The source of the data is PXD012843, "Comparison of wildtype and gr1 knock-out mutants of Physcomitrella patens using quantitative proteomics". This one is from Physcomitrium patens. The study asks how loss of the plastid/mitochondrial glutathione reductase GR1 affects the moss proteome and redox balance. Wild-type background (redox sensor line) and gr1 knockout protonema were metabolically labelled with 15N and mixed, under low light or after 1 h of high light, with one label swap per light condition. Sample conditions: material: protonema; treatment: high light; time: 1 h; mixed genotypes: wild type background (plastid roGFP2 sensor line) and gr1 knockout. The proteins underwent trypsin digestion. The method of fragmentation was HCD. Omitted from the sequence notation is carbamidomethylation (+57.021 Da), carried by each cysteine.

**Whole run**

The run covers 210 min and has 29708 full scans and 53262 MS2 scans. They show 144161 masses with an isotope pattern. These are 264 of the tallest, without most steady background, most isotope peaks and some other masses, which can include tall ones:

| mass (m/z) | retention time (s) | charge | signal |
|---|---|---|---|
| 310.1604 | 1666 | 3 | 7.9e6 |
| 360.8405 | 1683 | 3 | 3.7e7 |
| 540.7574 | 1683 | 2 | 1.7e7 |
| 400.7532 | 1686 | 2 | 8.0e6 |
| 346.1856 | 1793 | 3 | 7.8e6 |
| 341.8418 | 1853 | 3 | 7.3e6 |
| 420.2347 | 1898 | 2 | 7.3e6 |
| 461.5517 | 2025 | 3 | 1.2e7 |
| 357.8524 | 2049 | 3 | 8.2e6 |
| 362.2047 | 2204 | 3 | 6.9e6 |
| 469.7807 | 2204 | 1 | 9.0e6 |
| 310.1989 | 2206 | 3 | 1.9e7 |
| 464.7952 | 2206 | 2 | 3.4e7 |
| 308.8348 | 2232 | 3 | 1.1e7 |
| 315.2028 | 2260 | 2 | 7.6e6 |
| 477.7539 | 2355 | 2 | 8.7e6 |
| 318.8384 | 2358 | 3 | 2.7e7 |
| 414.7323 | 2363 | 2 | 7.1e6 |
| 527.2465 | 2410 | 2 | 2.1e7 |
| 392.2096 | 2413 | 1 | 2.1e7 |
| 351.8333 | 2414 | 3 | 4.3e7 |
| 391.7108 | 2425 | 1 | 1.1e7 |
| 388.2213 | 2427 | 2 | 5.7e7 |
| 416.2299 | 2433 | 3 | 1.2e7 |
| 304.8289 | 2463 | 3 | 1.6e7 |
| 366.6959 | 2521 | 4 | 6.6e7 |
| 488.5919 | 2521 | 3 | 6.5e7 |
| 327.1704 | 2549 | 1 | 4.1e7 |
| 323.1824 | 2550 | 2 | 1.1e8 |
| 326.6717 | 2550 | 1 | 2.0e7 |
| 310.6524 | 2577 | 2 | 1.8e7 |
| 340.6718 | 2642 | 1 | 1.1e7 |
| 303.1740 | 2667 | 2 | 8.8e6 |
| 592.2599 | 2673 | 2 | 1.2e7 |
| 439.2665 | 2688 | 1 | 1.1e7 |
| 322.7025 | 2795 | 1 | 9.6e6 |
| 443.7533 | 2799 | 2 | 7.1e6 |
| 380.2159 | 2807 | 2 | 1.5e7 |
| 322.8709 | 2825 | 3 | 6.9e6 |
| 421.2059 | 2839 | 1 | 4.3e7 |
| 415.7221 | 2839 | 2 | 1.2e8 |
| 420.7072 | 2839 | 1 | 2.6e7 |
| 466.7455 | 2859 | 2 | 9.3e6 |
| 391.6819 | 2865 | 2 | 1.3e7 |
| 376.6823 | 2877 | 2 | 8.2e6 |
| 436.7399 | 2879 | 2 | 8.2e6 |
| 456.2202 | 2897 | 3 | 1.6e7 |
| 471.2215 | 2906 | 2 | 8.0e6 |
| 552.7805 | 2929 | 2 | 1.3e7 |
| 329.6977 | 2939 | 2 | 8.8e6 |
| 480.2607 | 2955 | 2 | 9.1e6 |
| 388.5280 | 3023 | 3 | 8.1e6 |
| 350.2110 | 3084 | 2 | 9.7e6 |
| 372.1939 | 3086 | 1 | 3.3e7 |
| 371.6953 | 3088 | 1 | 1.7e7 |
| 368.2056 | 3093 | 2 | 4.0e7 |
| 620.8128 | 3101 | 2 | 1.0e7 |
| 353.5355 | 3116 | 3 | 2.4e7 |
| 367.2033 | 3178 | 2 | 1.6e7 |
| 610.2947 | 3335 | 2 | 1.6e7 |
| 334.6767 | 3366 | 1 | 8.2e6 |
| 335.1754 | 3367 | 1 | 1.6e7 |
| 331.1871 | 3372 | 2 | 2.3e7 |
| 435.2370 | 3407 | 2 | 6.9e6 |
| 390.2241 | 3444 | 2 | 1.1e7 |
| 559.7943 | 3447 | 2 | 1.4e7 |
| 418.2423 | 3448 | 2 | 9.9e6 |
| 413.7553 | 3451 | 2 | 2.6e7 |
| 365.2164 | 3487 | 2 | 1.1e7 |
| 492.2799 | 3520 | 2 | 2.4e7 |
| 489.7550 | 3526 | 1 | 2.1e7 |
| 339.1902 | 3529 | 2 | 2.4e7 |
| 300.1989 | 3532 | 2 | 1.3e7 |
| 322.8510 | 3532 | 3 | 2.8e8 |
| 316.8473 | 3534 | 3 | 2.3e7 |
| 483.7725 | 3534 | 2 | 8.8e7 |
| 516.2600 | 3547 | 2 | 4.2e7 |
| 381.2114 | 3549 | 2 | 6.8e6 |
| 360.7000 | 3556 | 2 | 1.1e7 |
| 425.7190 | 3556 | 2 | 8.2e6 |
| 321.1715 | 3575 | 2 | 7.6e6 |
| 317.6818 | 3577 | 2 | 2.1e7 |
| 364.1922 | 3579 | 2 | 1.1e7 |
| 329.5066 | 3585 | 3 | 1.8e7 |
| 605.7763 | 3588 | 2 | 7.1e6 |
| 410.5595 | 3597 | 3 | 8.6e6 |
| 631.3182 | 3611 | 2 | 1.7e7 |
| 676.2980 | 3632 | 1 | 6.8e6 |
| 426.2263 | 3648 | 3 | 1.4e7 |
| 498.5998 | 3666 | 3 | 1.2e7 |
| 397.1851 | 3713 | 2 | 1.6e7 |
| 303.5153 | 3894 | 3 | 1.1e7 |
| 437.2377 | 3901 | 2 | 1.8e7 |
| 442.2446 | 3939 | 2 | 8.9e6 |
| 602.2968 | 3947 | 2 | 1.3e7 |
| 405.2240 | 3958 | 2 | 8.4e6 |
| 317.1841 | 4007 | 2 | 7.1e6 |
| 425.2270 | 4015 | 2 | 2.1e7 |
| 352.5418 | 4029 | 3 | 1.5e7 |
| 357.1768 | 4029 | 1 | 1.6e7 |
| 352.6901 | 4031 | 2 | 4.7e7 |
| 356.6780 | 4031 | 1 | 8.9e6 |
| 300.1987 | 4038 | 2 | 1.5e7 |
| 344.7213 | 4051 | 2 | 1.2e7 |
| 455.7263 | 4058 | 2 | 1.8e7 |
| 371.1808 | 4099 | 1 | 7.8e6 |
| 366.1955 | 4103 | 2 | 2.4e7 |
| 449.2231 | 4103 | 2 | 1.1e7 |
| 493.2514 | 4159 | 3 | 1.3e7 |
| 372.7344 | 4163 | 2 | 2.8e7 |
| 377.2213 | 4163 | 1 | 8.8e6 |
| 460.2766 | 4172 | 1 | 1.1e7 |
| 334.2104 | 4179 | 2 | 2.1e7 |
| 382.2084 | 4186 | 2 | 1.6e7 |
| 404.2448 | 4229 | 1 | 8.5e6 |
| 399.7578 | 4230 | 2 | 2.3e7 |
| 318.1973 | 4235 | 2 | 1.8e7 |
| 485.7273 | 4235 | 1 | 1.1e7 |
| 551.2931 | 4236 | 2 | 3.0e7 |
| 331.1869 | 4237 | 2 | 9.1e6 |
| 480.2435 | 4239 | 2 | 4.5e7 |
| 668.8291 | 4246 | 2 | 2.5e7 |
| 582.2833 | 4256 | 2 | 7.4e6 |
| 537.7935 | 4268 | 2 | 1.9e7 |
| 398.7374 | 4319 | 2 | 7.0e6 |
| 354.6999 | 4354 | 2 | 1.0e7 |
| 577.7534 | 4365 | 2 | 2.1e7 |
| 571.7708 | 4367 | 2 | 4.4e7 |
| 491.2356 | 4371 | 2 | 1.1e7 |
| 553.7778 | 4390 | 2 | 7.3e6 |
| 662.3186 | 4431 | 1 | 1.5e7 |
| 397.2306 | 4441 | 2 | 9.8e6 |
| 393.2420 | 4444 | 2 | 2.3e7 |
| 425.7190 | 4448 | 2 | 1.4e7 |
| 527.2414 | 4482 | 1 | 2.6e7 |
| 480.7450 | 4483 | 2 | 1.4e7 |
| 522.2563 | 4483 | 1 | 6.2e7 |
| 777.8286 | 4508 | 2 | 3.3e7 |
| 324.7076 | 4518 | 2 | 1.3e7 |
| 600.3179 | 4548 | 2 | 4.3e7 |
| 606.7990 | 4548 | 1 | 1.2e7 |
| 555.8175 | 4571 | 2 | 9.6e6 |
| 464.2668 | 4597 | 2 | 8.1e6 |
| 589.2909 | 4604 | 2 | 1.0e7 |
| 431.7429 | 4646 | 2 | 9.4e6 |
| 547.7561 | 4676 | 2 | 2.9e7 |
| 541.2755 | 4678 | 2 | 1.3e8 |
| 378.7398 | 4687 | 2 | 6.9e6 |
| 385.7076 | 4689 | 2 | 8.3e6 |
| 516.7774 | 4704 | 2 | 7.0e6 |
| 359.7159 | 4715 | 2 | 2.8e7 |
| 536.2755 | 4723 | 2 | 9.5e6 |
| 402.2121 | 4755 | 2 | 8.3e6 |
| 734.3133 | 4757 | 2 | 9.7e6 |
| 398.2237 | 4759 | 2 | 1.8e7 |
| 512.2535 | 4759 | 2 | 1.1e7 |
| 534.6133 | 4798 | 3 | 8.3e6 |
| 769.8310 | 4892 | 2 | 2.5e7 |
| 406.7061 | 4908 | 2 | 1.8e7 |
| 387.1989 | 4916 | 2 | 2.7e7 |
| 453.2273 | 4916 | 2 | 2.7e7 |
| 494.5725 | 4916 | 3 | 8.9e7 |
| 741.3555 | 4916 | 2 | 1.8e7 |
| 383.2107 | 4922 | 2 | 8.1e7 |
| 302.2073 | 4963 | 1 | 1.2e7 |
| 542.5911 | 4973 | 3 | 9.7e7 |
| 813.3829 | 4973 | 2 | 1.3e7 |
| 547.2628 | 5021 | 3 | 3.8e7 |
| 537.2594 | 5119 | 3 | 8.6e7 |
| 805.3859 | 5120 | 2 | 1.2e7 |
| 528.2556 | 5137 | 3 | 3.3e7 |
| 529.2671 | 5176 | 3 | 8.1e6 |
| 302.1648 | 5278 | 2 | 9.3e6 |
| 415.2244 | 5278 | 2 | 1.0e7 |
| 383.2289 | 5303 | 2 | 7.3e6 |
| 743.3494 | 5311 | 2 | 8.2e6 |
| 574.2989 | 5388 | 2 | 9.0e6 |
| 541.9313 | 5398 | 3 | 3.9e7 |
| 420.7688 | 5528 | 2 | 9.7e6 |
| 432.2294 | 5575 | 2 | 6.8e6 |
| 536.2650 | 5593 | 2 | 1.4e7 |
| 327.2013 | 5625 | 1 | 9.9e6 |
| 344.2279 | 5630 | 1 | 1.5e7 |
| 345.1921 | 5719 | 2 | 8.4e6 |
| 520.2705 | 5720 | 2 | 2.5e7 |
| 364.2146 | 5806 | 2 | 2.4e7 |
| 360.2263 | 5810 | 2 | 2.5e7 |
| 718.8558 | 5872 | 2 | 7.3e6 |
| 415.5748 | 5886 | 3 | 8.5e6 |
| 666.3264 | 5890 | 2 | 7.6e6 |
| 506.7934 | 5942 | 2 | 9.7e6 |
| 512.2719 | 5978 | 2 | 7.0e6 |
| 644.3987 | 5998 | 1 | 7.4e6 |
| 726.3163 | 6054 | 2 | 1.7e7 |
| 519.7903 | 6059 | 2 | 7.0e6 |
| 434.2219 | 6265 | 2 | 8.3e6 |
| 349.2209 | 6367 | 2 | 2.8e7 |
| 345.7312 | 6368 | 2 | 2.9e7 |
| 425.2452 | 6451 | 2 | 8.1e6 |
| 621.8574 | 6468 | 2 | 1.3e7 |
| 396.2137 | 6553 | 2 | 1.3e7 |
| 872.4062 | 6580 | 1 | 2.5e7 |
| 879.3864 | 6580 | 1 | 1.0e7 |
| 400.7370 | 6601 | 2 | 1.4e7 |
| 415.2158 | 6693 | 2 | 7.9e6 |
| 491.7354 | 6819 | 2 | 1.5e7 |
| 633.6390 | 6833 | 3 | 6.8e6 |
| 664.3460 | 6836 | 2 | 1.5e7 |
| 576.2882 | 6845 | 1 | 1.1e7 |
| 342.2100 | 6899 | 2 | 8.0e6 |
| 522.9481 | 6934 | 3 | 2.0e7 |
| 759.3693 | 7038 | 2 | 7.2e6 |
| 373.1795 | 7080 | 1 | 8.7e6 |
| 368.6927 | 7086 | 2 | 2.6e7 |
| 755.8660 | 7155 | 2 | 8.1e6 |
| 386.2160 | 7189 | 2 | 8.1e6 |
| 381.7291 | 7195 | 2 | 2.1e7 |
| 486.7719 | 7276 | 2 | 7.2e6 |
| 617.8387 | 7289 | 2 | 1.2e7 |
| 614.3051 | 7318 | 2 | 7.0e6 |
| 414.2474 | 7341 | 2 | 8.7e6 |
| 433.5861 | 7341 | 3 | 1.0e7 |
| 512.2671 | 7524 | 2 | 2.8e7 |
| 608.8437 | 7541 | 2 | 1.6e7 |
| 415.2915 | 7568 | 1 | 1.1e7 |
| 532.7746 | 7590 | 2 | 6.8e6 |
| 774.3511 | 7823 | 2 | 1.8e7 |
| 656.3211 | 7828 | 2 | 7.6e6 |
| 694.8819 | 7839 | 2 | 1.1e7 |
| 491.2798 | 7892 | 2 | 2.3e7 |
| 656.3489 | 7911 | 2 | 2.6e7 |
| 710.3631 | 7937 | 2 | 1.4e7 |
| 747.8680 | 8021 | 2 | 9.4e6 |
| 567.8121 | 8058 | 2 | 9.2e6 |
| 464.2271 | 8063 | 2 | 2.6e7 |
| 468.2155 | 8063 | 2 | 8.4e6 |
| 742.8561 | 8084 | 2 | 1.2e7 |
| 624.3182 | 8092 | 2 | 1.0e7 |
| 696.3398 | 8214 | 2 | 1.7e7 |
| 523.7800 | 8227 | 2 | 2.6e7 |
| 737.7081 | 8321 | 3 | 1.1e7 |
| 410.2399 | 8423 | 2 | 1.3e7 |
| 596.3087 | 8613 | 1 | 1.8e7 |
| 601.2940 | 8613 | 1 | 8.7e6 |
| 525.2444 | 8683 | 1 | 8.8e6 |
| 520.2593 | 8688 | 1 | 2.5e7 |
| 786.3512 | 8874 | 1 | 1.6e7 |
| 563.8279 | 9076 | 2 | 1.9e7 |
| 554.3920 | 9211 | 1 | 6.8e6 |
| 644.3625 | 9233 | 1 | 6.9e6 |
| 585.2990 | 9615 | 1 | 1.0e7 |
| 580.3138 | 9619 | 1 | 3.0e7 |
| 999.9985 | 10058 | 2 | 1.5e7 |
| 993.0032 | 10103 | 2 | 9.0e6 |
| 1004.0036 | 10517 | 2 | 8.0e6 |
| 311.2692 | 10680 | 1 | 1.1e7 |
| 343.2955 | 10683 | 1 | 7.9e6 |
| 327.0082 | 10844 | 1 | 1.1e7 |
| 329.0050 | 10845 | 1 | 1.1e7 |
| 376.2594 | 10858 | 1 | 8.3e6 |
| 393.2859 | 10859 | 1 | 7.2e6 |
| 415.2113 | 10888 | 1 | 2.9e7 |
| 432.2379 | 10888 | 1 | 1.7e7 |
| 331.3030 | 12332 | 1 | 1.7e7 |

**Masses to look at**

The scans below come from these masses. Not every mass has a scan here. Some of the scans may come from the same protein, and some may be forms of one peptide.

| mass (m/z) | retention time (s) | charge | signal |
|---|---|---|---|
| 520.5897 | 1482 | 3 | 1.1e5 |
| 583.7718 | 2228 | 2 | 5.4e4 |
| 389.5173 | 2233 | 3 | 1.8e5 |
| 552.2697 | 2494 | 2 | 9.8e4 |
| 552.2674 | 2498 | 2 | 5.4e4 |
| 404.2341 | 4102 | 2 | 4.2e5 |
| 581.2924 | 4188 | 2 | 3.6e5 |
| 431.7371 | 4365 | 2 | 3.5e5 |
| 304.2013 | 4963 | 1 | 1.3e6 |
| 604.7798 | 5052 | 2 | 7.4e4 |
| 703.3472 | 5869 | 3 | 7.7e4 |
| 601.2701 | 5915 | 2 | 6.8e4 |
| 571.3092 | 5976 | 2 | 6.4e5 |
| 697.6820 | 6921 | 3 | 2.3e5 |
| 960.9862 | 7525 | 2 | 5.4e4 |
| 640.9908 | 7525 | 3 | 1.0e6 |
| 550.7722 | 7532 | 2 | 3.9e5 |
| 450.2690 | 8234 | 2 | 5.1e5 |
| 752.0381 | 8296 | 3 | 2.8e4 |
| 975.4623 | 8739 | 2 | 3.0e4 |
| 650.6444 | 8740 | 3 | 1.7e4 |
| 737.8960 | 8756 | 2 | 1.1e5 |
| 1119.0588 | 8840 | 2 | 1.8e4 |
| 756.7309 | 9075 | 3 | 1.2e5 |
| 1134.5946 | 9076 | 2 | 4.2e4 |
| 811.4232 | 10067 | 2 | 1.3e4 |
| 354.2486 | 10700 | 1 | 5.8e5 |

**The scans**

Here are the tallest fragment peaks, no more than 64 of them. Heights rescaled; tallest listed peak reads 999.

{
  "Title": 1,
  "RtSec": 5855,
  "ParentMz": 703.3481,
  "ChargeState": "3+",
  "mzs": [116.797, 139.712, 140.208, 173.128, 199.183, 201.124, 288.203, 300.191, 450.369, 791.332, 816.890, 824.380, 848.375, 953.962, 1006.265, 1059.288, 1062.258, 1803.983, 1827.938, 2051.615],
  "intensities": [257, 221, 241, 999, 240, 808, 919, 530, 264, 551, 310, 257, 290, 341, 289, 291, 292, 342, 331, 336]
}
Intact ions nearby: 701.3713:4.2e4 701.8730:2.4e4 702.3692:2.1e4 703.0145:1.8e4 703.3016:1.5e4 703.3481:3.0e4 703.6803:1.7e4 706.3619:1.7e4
Labelled peaks:
mz,ion
288.203,y(2)
791.332,y(13)++
953.962,y(16)++
201.124,b(2)
300.191,b(3)
173.128,a(2)
Assignment: SIVILGDKDKEDM[Oxidation]DEDLR as its M+1 isotope - low, 60%
From: CASTOR/POLLUX/SYM8 ion channel conserved domain-containing protein (LOC112283644, A0A2K1KGJ5), if the peptide is right

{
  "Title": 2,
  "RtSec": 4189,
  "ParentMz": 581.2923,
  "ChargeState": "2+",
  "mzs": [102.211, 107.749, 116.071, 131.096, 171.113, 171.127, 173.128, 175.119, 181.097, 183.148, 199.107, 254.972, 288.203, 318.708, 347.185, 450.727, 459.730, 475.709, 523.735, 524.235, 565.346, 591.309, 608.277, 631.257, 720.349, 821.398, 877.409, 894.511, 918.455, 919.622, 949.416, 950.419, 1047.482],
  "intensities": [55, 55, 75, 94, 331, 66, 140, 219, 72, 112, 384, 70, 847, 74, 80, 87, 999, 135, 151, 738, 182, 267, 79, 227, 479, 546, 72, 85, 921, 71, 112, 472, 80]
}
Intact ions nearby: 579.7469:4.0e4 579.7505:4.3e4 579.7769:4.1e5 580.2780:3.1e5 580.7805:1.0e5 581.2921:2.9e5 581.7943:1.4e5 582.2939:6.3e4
Labelled peaks:
mz,ion
175.119,y(1)
288.203,y(2)
591.309,y(5)
720.349,y(6)
821.398,y(7)
918.455,y(8)
459.730,y(8)++
450.727,y(8)-H2O++
171.113,internal PT-CO
181.097,internal PT-H2O
199.107,internal PT
631.257,internal PTETSD
Assignment: SGVPTETSDLR - high, 99%
From: CASTOR/POLLUX/SYM8 ion channel conserved domain-containing protein (LOC112283644, A0A2K1KGJ5)

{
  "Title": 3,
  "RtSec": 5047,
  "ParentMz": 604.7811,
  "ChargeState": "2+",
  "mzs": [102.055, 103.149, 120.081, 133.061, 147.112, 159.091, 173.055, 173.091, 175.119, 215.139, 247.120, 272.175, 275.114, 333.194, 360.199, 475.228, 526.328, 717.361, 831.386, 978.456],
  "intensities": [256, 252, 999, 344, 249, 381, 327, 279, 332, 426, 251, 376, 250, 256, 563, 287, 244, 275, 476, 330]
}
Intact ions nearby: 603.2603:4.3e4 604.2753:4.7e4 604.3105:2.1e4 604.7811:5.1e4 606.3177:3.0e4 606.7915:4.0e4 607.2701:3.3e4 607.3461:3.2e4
Labelled peaks:
mz,ion
175.119,y(1)
360.199,y(3)
475.228,y(4)
717.361,y(6)
831.386,y(7)
978.456,y(8)
102.055,a(1)
173.055,internal DG
120.081,imm F
Assignment: ETFNIEDGQR - high, 99%
From: Uncharacterized protein (LOC112290166, A0A2K1JMS7)

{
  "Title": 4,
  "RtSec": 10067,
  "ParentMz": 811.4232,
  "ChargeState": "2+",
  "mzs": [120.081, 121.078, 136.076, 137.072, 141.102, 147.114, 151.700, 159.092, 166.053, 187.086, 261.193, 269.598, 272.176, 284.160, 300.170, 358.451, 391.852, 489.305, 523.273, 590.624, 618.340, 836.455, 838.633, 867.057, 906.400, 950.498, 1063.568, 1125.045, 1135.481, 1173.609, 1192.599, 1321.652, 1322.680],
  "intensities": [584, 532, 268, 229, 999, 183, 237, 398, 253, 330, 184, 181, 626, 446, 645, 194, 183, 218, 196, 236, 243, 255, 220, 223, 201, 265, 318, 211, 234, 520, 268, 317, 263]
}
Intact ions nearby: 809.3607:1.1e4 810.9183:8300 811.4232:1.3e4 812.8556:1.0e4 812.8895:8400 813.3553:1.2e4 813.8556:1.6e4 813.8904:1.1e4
Labelled peaks:
mz,ion
147.114,y(1)
489.305,y(4)
618.340,y(5)
836.455,y(7)
950.498,y(8)
1063.568,y(9)
1192.599,y(10)
1321.652,y(11)
300.170,b(2)
272.176,a(2)
120.081,imm F
159.092,imm W
Assignment: LWEELNAFETQLK as its M+1 isotope - high, 99%
From: isoleucine--tRNA ligase (LOC112293672, A0A2K1J8Y9)

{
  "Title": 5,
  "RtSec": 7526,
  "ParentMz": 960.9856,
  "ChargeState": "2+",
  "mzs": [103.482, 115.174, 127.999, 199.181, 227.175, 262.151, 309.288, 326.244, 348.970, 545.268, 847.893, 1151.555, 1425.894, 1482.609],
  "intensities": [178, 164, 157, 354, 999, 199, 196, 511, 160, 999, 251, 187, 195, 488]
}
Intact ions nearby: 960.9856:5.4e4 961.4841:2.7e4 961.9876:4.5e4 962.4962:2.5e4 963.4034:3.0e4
Labelled peaks:
mz,ion
262.151,y(2)
545.268,y(5)
847.893,y(15)++
227.175,b(2)
326.244,b(3)
199.181,a(2)
Assignment: LLVISEDEDSFKPGESR - fairly high, 90%
From: CASTOR/POLLUX/SYM8 ion channel conserved domain-containing protein (LOC112283644, A0A2K1KGJ5)

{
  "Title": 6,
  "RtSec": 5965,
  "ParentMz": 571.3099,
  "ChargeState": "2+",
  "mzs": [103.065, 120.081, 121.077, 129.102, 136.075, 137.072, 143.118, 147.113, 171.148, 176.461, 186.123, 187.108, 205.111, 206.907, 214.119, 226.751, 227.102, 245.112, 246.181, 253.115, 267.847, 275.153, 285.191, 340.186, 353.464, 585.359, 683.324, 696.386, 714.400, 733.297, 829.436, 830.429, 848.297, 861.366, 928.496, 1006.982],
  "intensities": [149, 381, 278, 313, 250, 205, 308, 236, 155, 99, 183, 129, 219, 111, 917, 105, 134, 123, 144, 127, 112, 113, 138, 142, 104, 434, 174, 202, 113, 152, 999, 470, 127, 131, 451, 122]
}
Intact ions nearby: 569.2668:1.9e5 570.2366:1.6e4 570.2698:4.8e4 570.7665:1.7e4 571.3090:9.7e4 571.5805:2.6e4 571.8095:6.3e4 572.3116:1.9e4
Labelled peaks:
mz,ion
147.113,y(1)
246.181,y(2)
585.359,y(5)
714.400,y(6)
829.436,y(7)
928.496,y(8)
214.119,b(3)
129.102,y(1)-H2O
696.386,y(6)-H2O
186.123,a(3)
227.102,internal EP
340.186,internal PEL
Assignment: GGVVDEPELVK - high, 99%
From: Uncharacterized protein (LOC112290627, A0A2K1JKT4)

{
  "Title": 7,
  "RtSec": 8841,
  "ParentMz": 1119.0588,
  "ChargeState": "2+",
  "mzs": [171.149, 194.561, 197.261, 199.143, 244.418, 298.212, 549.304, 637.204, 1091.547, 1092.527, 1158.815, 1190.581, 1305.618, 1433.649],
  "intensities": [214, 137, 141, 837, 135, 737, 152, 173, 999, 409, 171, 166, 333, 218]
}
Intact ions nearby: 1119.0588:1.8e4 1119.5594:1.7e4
Labelled peaks:
mz,ion
549.304,y(5)
1091.547,y(10)
1305.618,y(12)
199.143,b(2)
298.212,b(3)
171.149,a(2)
Assignment: VVVIDDYQDVPTQSESALMK - fairly high, 90%
From: Uncharacterized protein (LOC112285750, A9TQ45)

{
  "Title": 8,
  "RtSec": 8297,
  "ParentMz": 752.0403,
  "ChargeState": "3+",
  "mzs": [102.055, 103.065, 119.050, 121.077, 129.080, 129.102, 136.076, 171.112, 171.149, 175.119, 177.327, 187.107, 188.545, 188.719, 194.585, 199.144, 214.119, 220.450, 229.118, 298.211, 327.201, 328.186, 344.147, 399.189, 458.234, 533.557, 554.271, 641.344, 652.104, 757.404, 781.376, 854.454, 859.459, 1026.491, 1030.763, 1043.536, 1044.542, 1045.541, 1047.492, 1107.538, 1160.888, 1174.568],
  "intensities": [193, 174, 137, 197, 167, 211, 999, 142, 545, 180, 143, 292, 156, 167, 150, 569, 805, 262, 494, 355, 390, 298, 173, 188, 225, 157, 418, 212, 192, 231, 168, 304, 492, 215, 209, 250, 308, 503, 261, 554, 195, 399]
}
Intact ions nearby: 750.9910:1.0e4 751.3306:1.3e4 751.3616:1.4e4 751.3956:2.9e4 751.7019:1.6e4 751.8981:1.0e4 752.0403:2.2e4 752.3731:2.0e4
Labelled peaks:
mz,ion
781.376,y(7)
1107.538,y(10)
554.271,y(10)++
199.144,b(2)
298.211,b(3)
641.344,b(6)
1047.492,b(9)
129.102,y(1)-H2O
1043.536,y(10)-CH4SO
171.149,a(2)
328.186,internal VID
344.147,internal IDD
102.055,imm E
136.076,imm Y
1044.542,y(10)-CH4SO isotope
Assignment: VVVIDDYQDVPTQSESALM[Oxidation]K as its M+1 isotope - fairly high, 90%
From: Uncharacterized protein (LOC112285750, A9TQ45)

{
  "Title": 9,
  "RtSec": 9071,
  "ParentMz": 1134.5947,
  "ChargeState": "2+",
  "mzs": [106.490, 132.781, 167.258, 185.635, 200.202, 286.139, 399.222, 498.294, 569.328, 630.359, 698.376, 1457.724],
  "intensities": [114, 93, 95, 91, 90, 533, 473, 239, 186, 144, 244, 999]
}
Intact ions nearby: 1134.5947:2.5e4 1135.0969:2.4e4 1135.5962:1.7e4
Labelled peaks:
mz,ion
630.359,y(5)
1457.724,y(13)
286.139,b(3)
399.222,b(4)
498.294,b(5)
569.328,b(6)
698.376,b(7)
Assignment: DAVIVAELPTSQDDAIQQVQK - fairly high, 90%
From: CASTOR/POLLUX/SYM8 ion channel conserved domain-containing protein (LOC112283644, A0A2K1KGJ5)

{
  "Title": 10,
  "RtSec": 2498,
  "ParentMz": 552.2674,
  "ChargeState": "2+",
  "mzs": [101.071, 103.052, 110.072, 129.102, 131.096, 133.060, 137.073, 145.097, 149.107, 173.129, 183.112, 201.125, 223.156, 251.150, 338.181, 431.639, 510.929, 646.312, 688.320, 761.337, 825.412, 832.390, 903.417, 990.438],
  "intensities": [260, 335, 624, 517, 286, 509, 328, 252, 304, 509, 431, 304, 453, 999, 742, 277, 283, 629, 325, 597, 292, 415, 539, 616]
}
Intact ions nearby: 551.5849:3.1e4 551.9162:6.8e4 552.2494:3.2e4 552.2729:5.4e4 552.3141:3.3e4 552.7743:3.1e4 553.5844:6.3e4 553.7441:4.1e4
Labelled peaks:
mz,ion
646.312,y(6)
761.337,y(7)
832.390,y(8)
903.417,y(9)
990.438,y(10)
201.125,b(2)
183.112,b(2)-H2O
173.129,a(2)
Assignment: ISAADGSTPER - fairly high, 90%
From: Uncharacterized protein (LOC112290166, A0A2K1JMS7)

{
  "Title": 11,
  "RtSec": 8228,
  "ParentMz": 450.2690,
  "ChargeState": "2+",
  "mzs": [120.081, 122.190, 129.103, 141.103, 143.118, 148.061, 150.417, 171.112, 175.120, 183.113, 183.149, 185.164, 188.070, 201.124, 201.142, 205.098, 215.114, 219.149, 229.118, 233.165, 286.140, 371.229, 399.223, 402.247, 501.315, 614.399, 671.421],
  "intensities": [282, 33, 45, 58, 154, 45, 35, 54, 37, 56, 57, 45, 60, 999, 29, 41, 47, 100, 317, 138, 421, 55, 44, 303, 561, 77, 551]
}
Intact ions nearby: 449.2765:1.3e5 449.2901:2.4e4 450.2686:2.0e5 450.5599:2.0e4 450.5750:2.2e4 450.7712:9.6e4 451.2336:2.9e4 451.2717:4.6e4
Labelled peaks:
mz,ion
175.120,y(1)
402.247,y(4)
501.315,y(5)
614.399,y(6)
671.421,y(7)
229.118,b(2)
286.140,b(3)
399.223,b(4)
215.114,y(2)-NH3
201.124,a(2)
371.229,a(4)
143.118,internal LG-CO
171.112,internal LG
Assignment: DLGIVGLGR - high, 98%
From: Uncharacterized protein (LOC112290627, A0A2K1JKT4)

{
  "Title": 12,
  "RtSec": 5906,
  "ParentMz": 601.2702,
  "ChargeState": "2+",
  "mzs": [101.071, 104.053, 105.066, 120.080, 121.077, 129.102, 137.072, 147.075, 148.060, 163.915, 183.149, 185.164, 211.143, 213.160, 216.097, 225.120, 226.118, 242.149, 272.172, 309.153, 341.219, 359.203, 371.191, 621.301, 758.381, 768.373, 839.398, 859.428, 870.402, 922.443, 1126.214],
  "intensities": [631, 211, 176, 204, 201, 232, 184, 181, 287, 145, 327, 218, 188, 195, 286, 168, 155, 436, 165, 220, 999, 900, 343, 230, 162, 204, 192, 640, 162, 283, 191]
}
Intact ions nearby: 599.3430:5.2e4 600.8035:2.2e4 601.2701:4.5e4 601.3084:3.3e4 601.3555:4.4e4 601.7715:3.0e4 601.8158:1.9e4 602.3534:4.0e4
Labelled peaks:
mz,ion
359.203,y(3)
621.301,y(5)
768.373,y(6)
839.398,y(7)
216.097,b(2)
922.443,y(8)-CH4SO
101.071,imm Q
104.053,imm M
120.080,imm F
Assignment: SQM[Oxidation]AFFDPSR - high, 99%
From: sulfate adenylyltransferase (LOC112273519, A0A2K1IUZ1)

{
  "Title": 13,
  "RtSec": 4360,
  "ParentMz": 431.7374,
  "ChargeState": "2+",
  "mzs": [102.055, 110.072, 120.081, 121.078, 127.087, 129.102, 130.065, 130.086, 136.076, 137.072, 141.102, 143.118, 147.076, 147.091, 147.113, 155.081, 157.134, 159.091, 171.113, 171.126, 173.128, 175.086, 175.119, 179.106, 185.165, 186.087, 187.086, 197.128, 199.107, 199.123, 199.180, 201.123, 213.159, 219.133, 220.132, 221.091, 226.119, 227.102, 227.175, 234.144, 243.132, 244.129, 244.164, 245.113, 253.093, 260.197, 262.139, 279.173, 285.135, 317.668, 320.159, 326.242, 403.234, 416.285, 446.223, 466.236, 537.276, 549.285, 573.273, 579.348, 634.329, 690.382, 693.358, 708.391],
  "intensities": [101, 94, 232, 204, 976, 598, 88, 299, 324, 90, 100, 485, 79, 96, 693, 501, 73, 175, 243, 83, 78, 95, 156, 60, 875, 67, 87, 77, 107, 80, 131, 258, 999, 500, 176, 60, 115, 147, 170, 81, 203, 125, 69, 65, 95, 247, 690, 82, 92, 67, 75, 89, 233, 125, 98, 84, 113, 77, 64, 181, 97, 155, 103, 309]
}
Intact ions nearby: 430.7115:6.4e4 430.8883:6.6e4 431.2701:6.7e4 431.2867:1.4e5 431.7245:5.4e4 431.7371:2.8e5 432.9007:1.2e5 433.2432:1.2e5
Labelled peaks:
mz,ion
147.113,y(1)
260.197,y(2)
416.285,y(4)
579.348,y(5)
708.391,y(6)
155.081,b(2)
129.102,y(1)-H2O
130.086,y(1)-NH3
690.382,y(6)-H2O
137.072,b(2)-H2O
127.087,a(2)
320.159,internal YGV
102.055,imm E
136.076,imm Y
Assignment: GPEYGVLK - high, 99%
From: isoleucine--tRNA ligase (LOC112293672, A0A2K1J8Y9)

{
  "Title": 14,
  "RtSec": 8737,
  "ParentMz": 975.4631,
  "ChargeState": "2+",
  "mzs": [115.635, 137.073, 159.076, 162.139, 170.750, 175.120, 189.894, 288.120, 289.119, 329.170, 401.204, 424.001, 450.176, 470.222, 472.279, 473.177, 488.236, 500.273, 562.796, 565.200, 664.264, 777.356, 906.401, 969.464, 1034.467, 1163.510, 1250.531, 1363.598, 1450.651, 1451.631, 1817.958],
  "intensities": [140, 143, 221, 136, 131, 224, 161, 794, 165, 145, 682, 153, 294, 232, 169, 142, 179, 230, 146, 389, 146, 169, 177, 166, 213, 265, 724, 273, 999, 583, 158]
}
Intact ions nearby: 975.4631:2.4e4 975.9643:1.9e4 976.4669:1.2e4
Labelled peaks:
mz,ion
175.120,y(1)
450.176,y(3)
565.200,y(4)
664.264,y(5)
777.356,y(6)
906.401,y(7)
1034.467,y(8)
1163.510,y(9)
1250.531,y(10)
1363.598,y(11)
1450.651,y(12)
159.076,b(2)
288.120,b(3)
401.204,b(4)
500.273,b(5)
472.279,a(5)
Assignment: TGELVSLSEQELVDCDR - high, 99%
From: Uncharacterized protein (LOC112285750, A9TQ45)

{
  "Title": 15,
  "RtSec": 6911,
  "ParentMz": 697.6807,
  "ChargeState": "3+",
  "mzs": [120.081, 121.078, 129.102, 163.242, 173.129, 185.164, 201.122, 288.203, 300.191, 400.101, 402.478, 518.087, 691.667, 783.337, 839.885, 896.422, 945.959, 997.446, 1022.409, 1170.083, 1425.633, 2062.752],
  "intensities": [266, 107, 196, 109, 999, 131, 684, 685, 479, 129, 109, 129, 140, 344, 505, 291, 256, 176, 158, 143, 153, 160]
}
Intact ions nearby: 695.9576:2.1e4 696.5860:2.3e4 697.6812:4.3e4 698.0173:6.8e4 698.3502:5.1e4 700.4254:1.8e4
Labelled peaks:
mz,ion
288.203,y(2)
1022.409,y(8)
783.337,y(13)++
839.885,y(14)++
896.422,y(15)++
945.959,y(16)++
201.122,b(2)
300.191,b(3)
173.129,a(2)
691.667,precursor-H2O+++
Assignment: SIVILGDKDKEDMDEDLR - fairly high, 90%
From: CASTOR/POLLUX/SYM8 ion channel conserved domain-containing protein (LOC112283644, A0A2K1KGJ5)

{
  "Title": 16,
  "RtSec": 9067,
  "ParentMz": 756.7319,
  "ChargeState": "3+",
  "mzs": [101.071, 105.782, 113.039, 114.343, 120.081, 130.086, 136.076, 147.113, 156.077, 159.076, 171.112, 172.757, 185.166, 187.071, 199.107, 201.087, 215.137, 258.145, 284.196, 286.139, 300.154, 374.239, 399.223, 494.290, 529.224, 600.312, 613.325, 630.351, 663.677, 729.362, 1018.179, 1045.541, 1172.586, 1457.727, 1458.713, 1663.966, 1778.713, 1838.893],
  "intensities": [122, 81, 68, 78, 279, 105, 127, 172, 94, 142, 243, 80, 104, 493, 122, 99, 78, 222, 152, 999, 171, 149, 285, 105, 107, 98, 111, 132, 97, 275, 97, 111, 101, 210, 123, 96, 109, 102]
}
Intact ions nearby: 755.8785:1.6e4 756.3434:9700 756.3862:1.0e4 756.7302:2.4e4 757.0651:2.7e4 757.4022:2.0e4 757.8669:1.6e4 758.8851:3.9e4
The same neutral mass as scan 9, at another charge and at about the same time. Recurring here: scan 9's b(3), b(4), y(5) and y(13).
Labelled peaks:
mz,ion
147.113,y(1)
374.239,y(3)
630.351,y(5)
1172.586,y(10)
1457.727,y(13)
729.362,y(13)++
187.071,b(2)
286.139,b(3)
399.223,b(4)
130.086,y(1)-NH3
613.325,y(5)-NH3
159.076,a(2)
258.145,a(3)
171.112,internal AV
199.107,internal PT
201.087,internal AE
284.196,internal AVI
300.154,internal VAE
529.224,internal PTSQD
101.071,imm Q
Assignment: DAVIVAELPTSQDDAIQQVQK - fairly high, 90%
From: CASTOR/POLLUX/SYM8 ion channel conserved domain-containing protein (LOC112283644, A0A2K1KGJ5)

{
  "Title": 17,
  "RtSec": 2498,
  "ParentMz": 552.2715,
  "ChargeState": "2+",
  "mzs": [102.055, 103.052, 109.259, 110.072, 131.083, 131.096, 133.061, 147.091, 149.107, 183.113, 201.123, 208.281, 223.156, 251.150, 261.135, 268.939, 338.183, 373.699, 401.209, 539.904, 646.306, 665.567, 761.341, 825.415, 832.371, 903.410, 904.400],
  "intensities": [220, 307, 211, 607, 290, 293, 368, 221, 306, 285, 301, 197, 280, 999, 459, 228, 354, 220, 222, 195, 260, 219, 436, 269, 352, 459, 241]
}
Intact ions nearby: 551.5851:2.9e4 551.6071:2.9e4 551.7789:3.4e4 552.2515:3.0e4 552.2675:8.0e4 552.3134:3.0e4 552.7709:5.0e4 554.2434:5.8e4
Same precursor as scan 10 and at about the same time. Shared peaks include that scan's b(2), y(6), y(7), y(8) and y(9).
Labelled peaks:
mz,ion
401.209,y(3)
646.306,y(6)
761.341,y(7)
832.371,y(8)
903.410,y(9)
201.123,b(2)
183.113,b(2)-H2O
102.055,imm E
Assignment: ISAADGSTPER - high, 99%
From: Uncharacterized protein (LOC112290166, A0A2K1JMS7)

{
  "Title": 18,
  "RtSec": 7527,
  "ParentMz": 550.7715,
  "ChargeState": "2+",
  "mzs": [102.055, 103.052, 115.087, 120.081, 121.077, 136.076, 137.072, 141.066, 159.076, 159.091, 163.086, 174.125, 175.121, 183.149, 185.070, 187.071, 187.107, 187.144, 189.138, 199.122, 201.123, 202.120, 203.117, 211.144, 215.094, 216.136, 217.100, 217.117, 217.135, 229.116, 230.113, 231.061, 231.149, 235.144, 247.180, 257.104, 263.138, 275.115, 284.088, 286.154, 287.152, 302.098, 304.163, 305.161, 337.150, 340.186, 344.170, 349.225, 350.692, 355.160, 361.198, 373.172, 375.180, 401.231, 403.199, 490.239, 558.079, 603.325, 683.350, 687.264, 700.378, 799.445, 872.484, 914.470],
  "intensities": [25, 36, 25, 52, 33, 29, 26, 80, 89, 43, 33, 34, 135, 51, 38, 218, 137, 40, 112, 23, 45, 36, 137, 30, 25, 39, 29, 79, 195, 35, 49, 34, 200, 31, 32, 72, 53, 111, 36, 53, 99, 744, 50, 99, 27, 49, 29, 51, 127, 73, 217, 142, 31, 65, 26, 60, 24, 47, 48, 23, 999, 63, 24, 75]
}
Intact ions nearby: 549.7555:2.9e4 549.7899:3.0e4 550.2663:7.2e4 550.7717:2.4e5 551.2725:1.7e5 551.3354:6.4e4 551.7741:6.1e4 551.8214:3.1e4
Labelled peaks:
mz,ion
175.121,y(1)
361.198,y(2)
490.239,y(3)
603.325,y(4)
700.378,y(5)
350.692,y(5)++
799.445,y(6)
914.470,y(7)
187.071,b(2)
302.098,b(3)
344.170,y(2)-NH3
683.350,y(5)-NH3
284.088,b(3)-H2O
159.076,a(2)
183.149,internal PL-CO
211.144,internal PL
231.061,internal DD
340.186,internal PLE
102.055,imm E
159.091,imm W
Assignment: ADDVPLEWR - high, 99%
From: sulfate adenylyltransferase (LOC112273519, A0A2K1IUZ1)

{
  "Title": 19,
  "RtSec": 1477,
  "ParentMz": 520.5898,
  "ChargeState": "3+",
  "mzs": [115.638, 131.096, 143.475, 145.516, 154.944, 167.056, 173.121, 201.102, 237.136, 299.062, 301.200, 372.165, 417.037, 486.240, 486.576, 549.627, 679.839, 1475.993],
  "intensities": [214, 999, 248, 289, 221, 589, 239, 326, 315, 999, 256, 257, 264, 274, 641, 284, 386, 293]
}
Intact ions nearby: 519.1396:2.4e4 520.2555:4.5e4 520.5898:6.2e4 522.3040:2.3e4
Labelled peaks: no ion series assigned
Assignment: no confident match

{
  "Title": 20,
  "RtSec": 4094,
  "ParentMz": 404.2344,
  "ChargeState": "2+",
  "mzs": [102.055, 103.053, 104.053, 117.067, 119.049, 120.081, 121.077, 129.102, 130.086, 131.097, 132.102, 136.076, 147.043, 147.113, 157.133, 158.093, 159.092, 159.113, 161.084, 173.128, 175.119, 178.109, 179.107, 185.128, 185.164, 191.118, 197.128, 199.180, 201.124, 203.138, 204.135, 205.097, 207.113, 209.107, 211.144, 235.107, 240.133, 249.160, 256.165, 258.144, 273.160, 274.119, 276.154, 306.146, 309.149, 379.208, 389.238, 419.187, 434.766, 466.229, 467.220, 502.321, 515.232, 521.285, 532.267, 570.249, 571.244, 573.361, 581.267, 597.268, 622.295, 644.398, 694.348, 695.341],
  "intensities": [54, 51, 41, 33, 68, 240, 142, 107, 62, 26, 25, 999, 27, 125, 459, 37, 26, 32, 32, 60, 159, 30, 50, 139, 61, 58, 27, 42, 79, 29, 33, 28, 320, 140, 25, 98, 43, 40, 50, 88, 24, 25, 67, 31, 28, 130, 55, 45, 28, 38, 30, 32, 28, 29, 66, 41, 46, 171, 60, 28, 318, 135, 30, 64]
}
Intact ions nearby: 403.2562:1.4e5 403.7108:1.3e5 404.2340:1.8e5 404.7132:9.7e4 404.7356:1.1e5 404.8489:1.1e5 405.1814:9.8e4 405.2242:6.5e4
Labelled peaks:
mz,ion
147.113,y(1)
276.154,y(2)
389.238,y(3)
502.321,y(4)
573.361,y(5)
644.398,y(6)
235.107,b(2)
306.146,b(3)
129.102,y(1)-H2O
130.086,y(1)-NH3
258.144,y(2)-H2O
207.113,a(2)
256.165,internal AAL
102.055,imm E
136.076,imm Y
Assignment: YAALIEK - high, 99%
From: L-ascorbate peroxidase (LOC112273380, Q8GU36)

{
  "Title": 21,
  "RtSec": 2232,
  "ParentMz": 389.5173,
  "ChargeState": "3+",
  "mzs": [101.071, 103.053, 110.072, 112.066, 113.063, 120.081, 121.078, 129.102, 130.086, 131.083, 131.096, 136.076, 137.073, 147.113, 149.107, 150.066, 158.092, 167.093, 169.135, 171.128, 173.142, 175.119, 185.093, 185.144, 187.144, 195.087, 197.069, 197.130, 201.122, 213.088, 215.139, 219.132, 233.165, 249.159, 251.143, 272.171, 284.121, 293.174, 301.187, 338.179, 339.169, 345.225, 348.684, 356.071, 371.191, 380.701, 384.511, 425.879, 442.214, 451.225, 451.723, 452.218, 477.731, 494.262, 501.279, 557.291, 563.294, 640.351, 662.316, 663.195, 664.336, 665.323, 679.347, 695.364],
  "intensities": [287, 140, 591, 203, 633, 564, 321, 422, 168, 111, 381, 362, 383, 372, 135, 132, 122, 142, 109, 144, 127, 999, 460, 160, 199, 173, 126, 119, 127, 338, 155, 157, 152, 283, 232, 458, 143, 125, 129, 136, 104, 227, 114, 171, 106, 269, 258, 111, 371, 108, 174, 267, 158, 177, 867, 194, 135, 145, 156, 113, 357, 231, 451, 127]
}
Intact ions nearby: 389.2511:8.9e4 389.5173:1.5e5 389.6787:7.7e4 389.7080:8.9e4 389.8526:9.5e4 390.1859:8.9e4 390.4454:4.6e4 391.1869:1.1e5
Labelled peaks:
mz,ion
175.119,y(1)
501.279,y(5)
251.143,y(5)++
695.364,y(7)
442.214,y(9)++
477.731,y(10)++
213.088,b(2)
284.121,b(3)
158.092,y(1)-NH3
185.093,a(2)
110.072,imm H
Assignment: DPAGMGHPTAGR - fairly high, 90%
From: sulfate adenylyltransferase (LOC112273519, A0A2K1IUZ1)

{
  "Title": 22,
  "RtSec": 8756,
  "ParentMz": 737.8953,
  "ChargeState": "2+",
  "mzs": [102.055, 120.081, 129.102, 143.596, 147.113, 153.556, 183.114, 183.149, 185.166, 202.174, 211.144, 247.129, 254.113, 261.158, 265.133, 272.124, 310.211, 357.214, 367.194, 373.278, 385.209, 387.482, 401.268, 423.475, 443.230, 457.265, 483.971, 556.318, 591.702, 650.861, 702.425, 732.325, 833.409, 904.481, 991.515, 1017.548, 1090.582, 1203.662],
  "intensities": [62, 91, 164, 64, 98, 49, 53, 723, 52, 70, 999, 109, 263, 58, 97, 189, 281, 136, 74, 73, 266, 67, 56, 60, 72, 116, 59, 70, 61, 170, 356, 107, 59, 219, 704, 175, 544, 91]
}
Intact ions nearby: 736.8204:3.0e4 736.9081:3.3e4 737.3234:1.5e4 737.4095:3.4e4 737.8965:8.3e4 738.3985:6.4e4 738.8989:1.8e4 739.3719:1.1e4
Labelled peaks:
mz,ion
147.113,y(1)
373.278,y(3)
702.425,y(6)
904.481,y(8)
991.515,y(9)
1090.582,y(10)
1203.662,y(11)
650.861,y(12)++
272.124,b(3)
385.209,b(4)
129.102,y(1)-H2O
254.113,b(3)-H2O
367.194,b(4)-H2O
357.214,a(4)
183.149,internal PL-CO
211.144,internal PL
310.211,internal PLV
443.230,internal PTML
556.318,internal PTMLL
Assignment: SSPLVSSDPTMLLK - high, 99%
From: CASTOR/POLLUX/SYM8 ion channel conserved domain-containing protein (LOC112283644, A0A2K1KGJ5)

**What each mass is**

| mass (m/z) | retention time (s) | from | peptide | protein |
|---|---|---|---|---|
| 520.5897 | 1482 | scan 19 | no label | - |
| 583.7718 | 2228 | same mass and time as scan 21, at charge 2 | DPAGMGHPTAGR | sulfate adenylyltransferase (A0A2K1IUZ1) |
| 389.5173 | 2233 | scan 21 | DPAGMGHPTAGR | sulfate adenylyltransferase (A0A2K1IUZ1) |
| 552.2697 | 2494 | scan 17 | ISAADGSTPER | Uncharacterized protein (A0A2K1JMS7) |
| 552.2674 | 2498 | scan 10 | ISAADGSTPER | Uncharacterized protein (A0A2K1JMS7) |
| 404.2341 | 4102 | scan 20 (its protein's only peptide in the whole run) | YAALIEK | L-ascorbate peroxidase (Q8GU36) (rests on one peptide) |
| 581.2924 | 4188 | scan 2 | SGVPTETSDLR | CASTOR/POLLUX/SYM8 ion channel conserved domain-containing protein (A0A2K1KGJ5) |
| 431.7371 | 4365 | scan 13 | GPEYGVLK | isoleucine--tRNA ligase (A0A2K1J8Y9) |
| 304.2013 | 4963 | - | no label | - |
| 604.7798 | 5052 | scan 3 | ETFNIEDGQR | Uncharacterized protein (A0A2K1JMS7) |
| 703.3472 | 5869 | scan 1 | SIVILGDKDKEDM[Oxidation]DEDLR as its M+1 isotope (uncertain) | CASTOR/POLLUX/SYM8 ion channel conserved domain-containing protein (A0A2K1KGJ5), if the peptide is right |
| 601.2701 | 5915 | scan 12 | SQM[Oxidation]AFFDPSR | sulfate adenylyltransferase (A0A2K1IUZ1) |
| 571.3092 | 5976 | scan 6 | GGVVDEPELVK | Uncharacterized protein (A0A2K1JKT4) |
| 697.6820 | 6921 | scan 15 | SIVILGDKDKEDMDEDLR | CASTOR/POLLUX/SYM8 ion channel conserved domain-containing protein (A0A2K1KGJ5) |
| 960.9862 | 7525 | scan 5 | LLVISEDEDSFKPGESR | CASTOR/POLLUX/SYM8 ion channel conserved domain-containing protein (A0A2K1KGJ5) |
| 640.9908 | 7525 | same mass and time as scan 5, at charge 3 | LLVISEDEDSFKPGESR | CASTOR/POLLUX/SYM8 ion channel conserved domain-containing protein (A0A2K1KGJ5) |
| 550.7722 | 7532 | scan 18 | ADDVPLEWR | sulfate adenylyltransferase (A0A2K1IUZ1) |
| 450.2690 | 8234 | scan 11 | DLGIVGLGR | Uncharacterized protein (A0A2K1JKT4) |
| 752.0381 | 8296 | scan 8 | VVVIDDYQDVPTQSESALM[Oxidation]K as its M+1 isotope | Uncharacterized protein (A9TQ45) |
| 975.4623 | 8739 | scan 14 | TGELVSLSEQELVDCDR | Uncharacterized protein (A9TQ45) |
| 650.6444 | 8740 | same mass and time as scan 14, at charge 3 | TGELVSLSEQELVDCDR | Uncharacterized protein (A9TQ45) |
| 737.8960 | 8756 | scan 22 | SSPLVSSDPTMLLK | CASTOR/POLLUX/SYM8 ion channel conserved domain-containing protein (A0A2K1KGJ5) |
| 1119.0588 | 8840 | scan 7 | VVVIDDYQDVPTQSESALMK | Uncharacterized protein (A9TQ45) |
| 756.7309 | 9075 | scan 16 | DAVIVAELPTSQDDAIQQVQK | CASTOR/POLLUX/SYM8 ion channel conserved domain-containing protein (A0A2K1KGJ5) |
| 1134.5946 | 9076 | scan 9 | DAVIVAELPTSQDDAIQQVQK | CASTOR/POLLUX/SYM8 ion channel conserved domain-containing protein (A0A2K1KGJ5) |
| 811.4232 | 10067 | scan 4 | LWEELNAFETQLK as its M+1 isotope | isoleucine--tRNA ligase (A0A2K1J8Y9) |
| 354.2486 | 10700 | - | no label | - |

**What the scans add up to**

- Scans 2, 5, 9, 15, 16 and 22: 5 peptides of CASTOR/POLLUX/SYM8 ion channel conserved domain-containing protein (LOC112283644, A0A2K1KGJ5). These scans cover residues 311-328, 345-355, 433-446, 547-563 and 692-712 of its 825 residues. Scan 1 may belong here too.
- Scans 3, 10 and 17: 2 peptides of Uncharacterized protein (LOC112290166, A0A2K1JMS7). These scans cover residues 49-58 and 81-91 of its 542 residues.
- Scans 4 and 13: 2 peptides of isoleucine--tRNA ligase (LOC112293672, A0A2K1J8Y9). These scans cover residues 22-34 and 563-570 of its 1202 residues.
- Scans 6 and 11: 2 peptides of Uncharacterized protein (LOC112290627, A0A2K1JKT4). These scans cover residues 234-242 and 321-331 of its 401 residues.
- Scans 7, 8 and 14: 2 peptides of Uncharacterized protein (LOC112285750, A9TQ45). These scans cover residues 172-188 and 236-255 of its 463 residues.
- Scans 12, 18 and 21: 3 peptides of sulfate adenylyltransferase (LOC112273519, A0A2K1IUZ1). These scans cover residues 320-328, 383-394 and 430-439 of its 485 residues.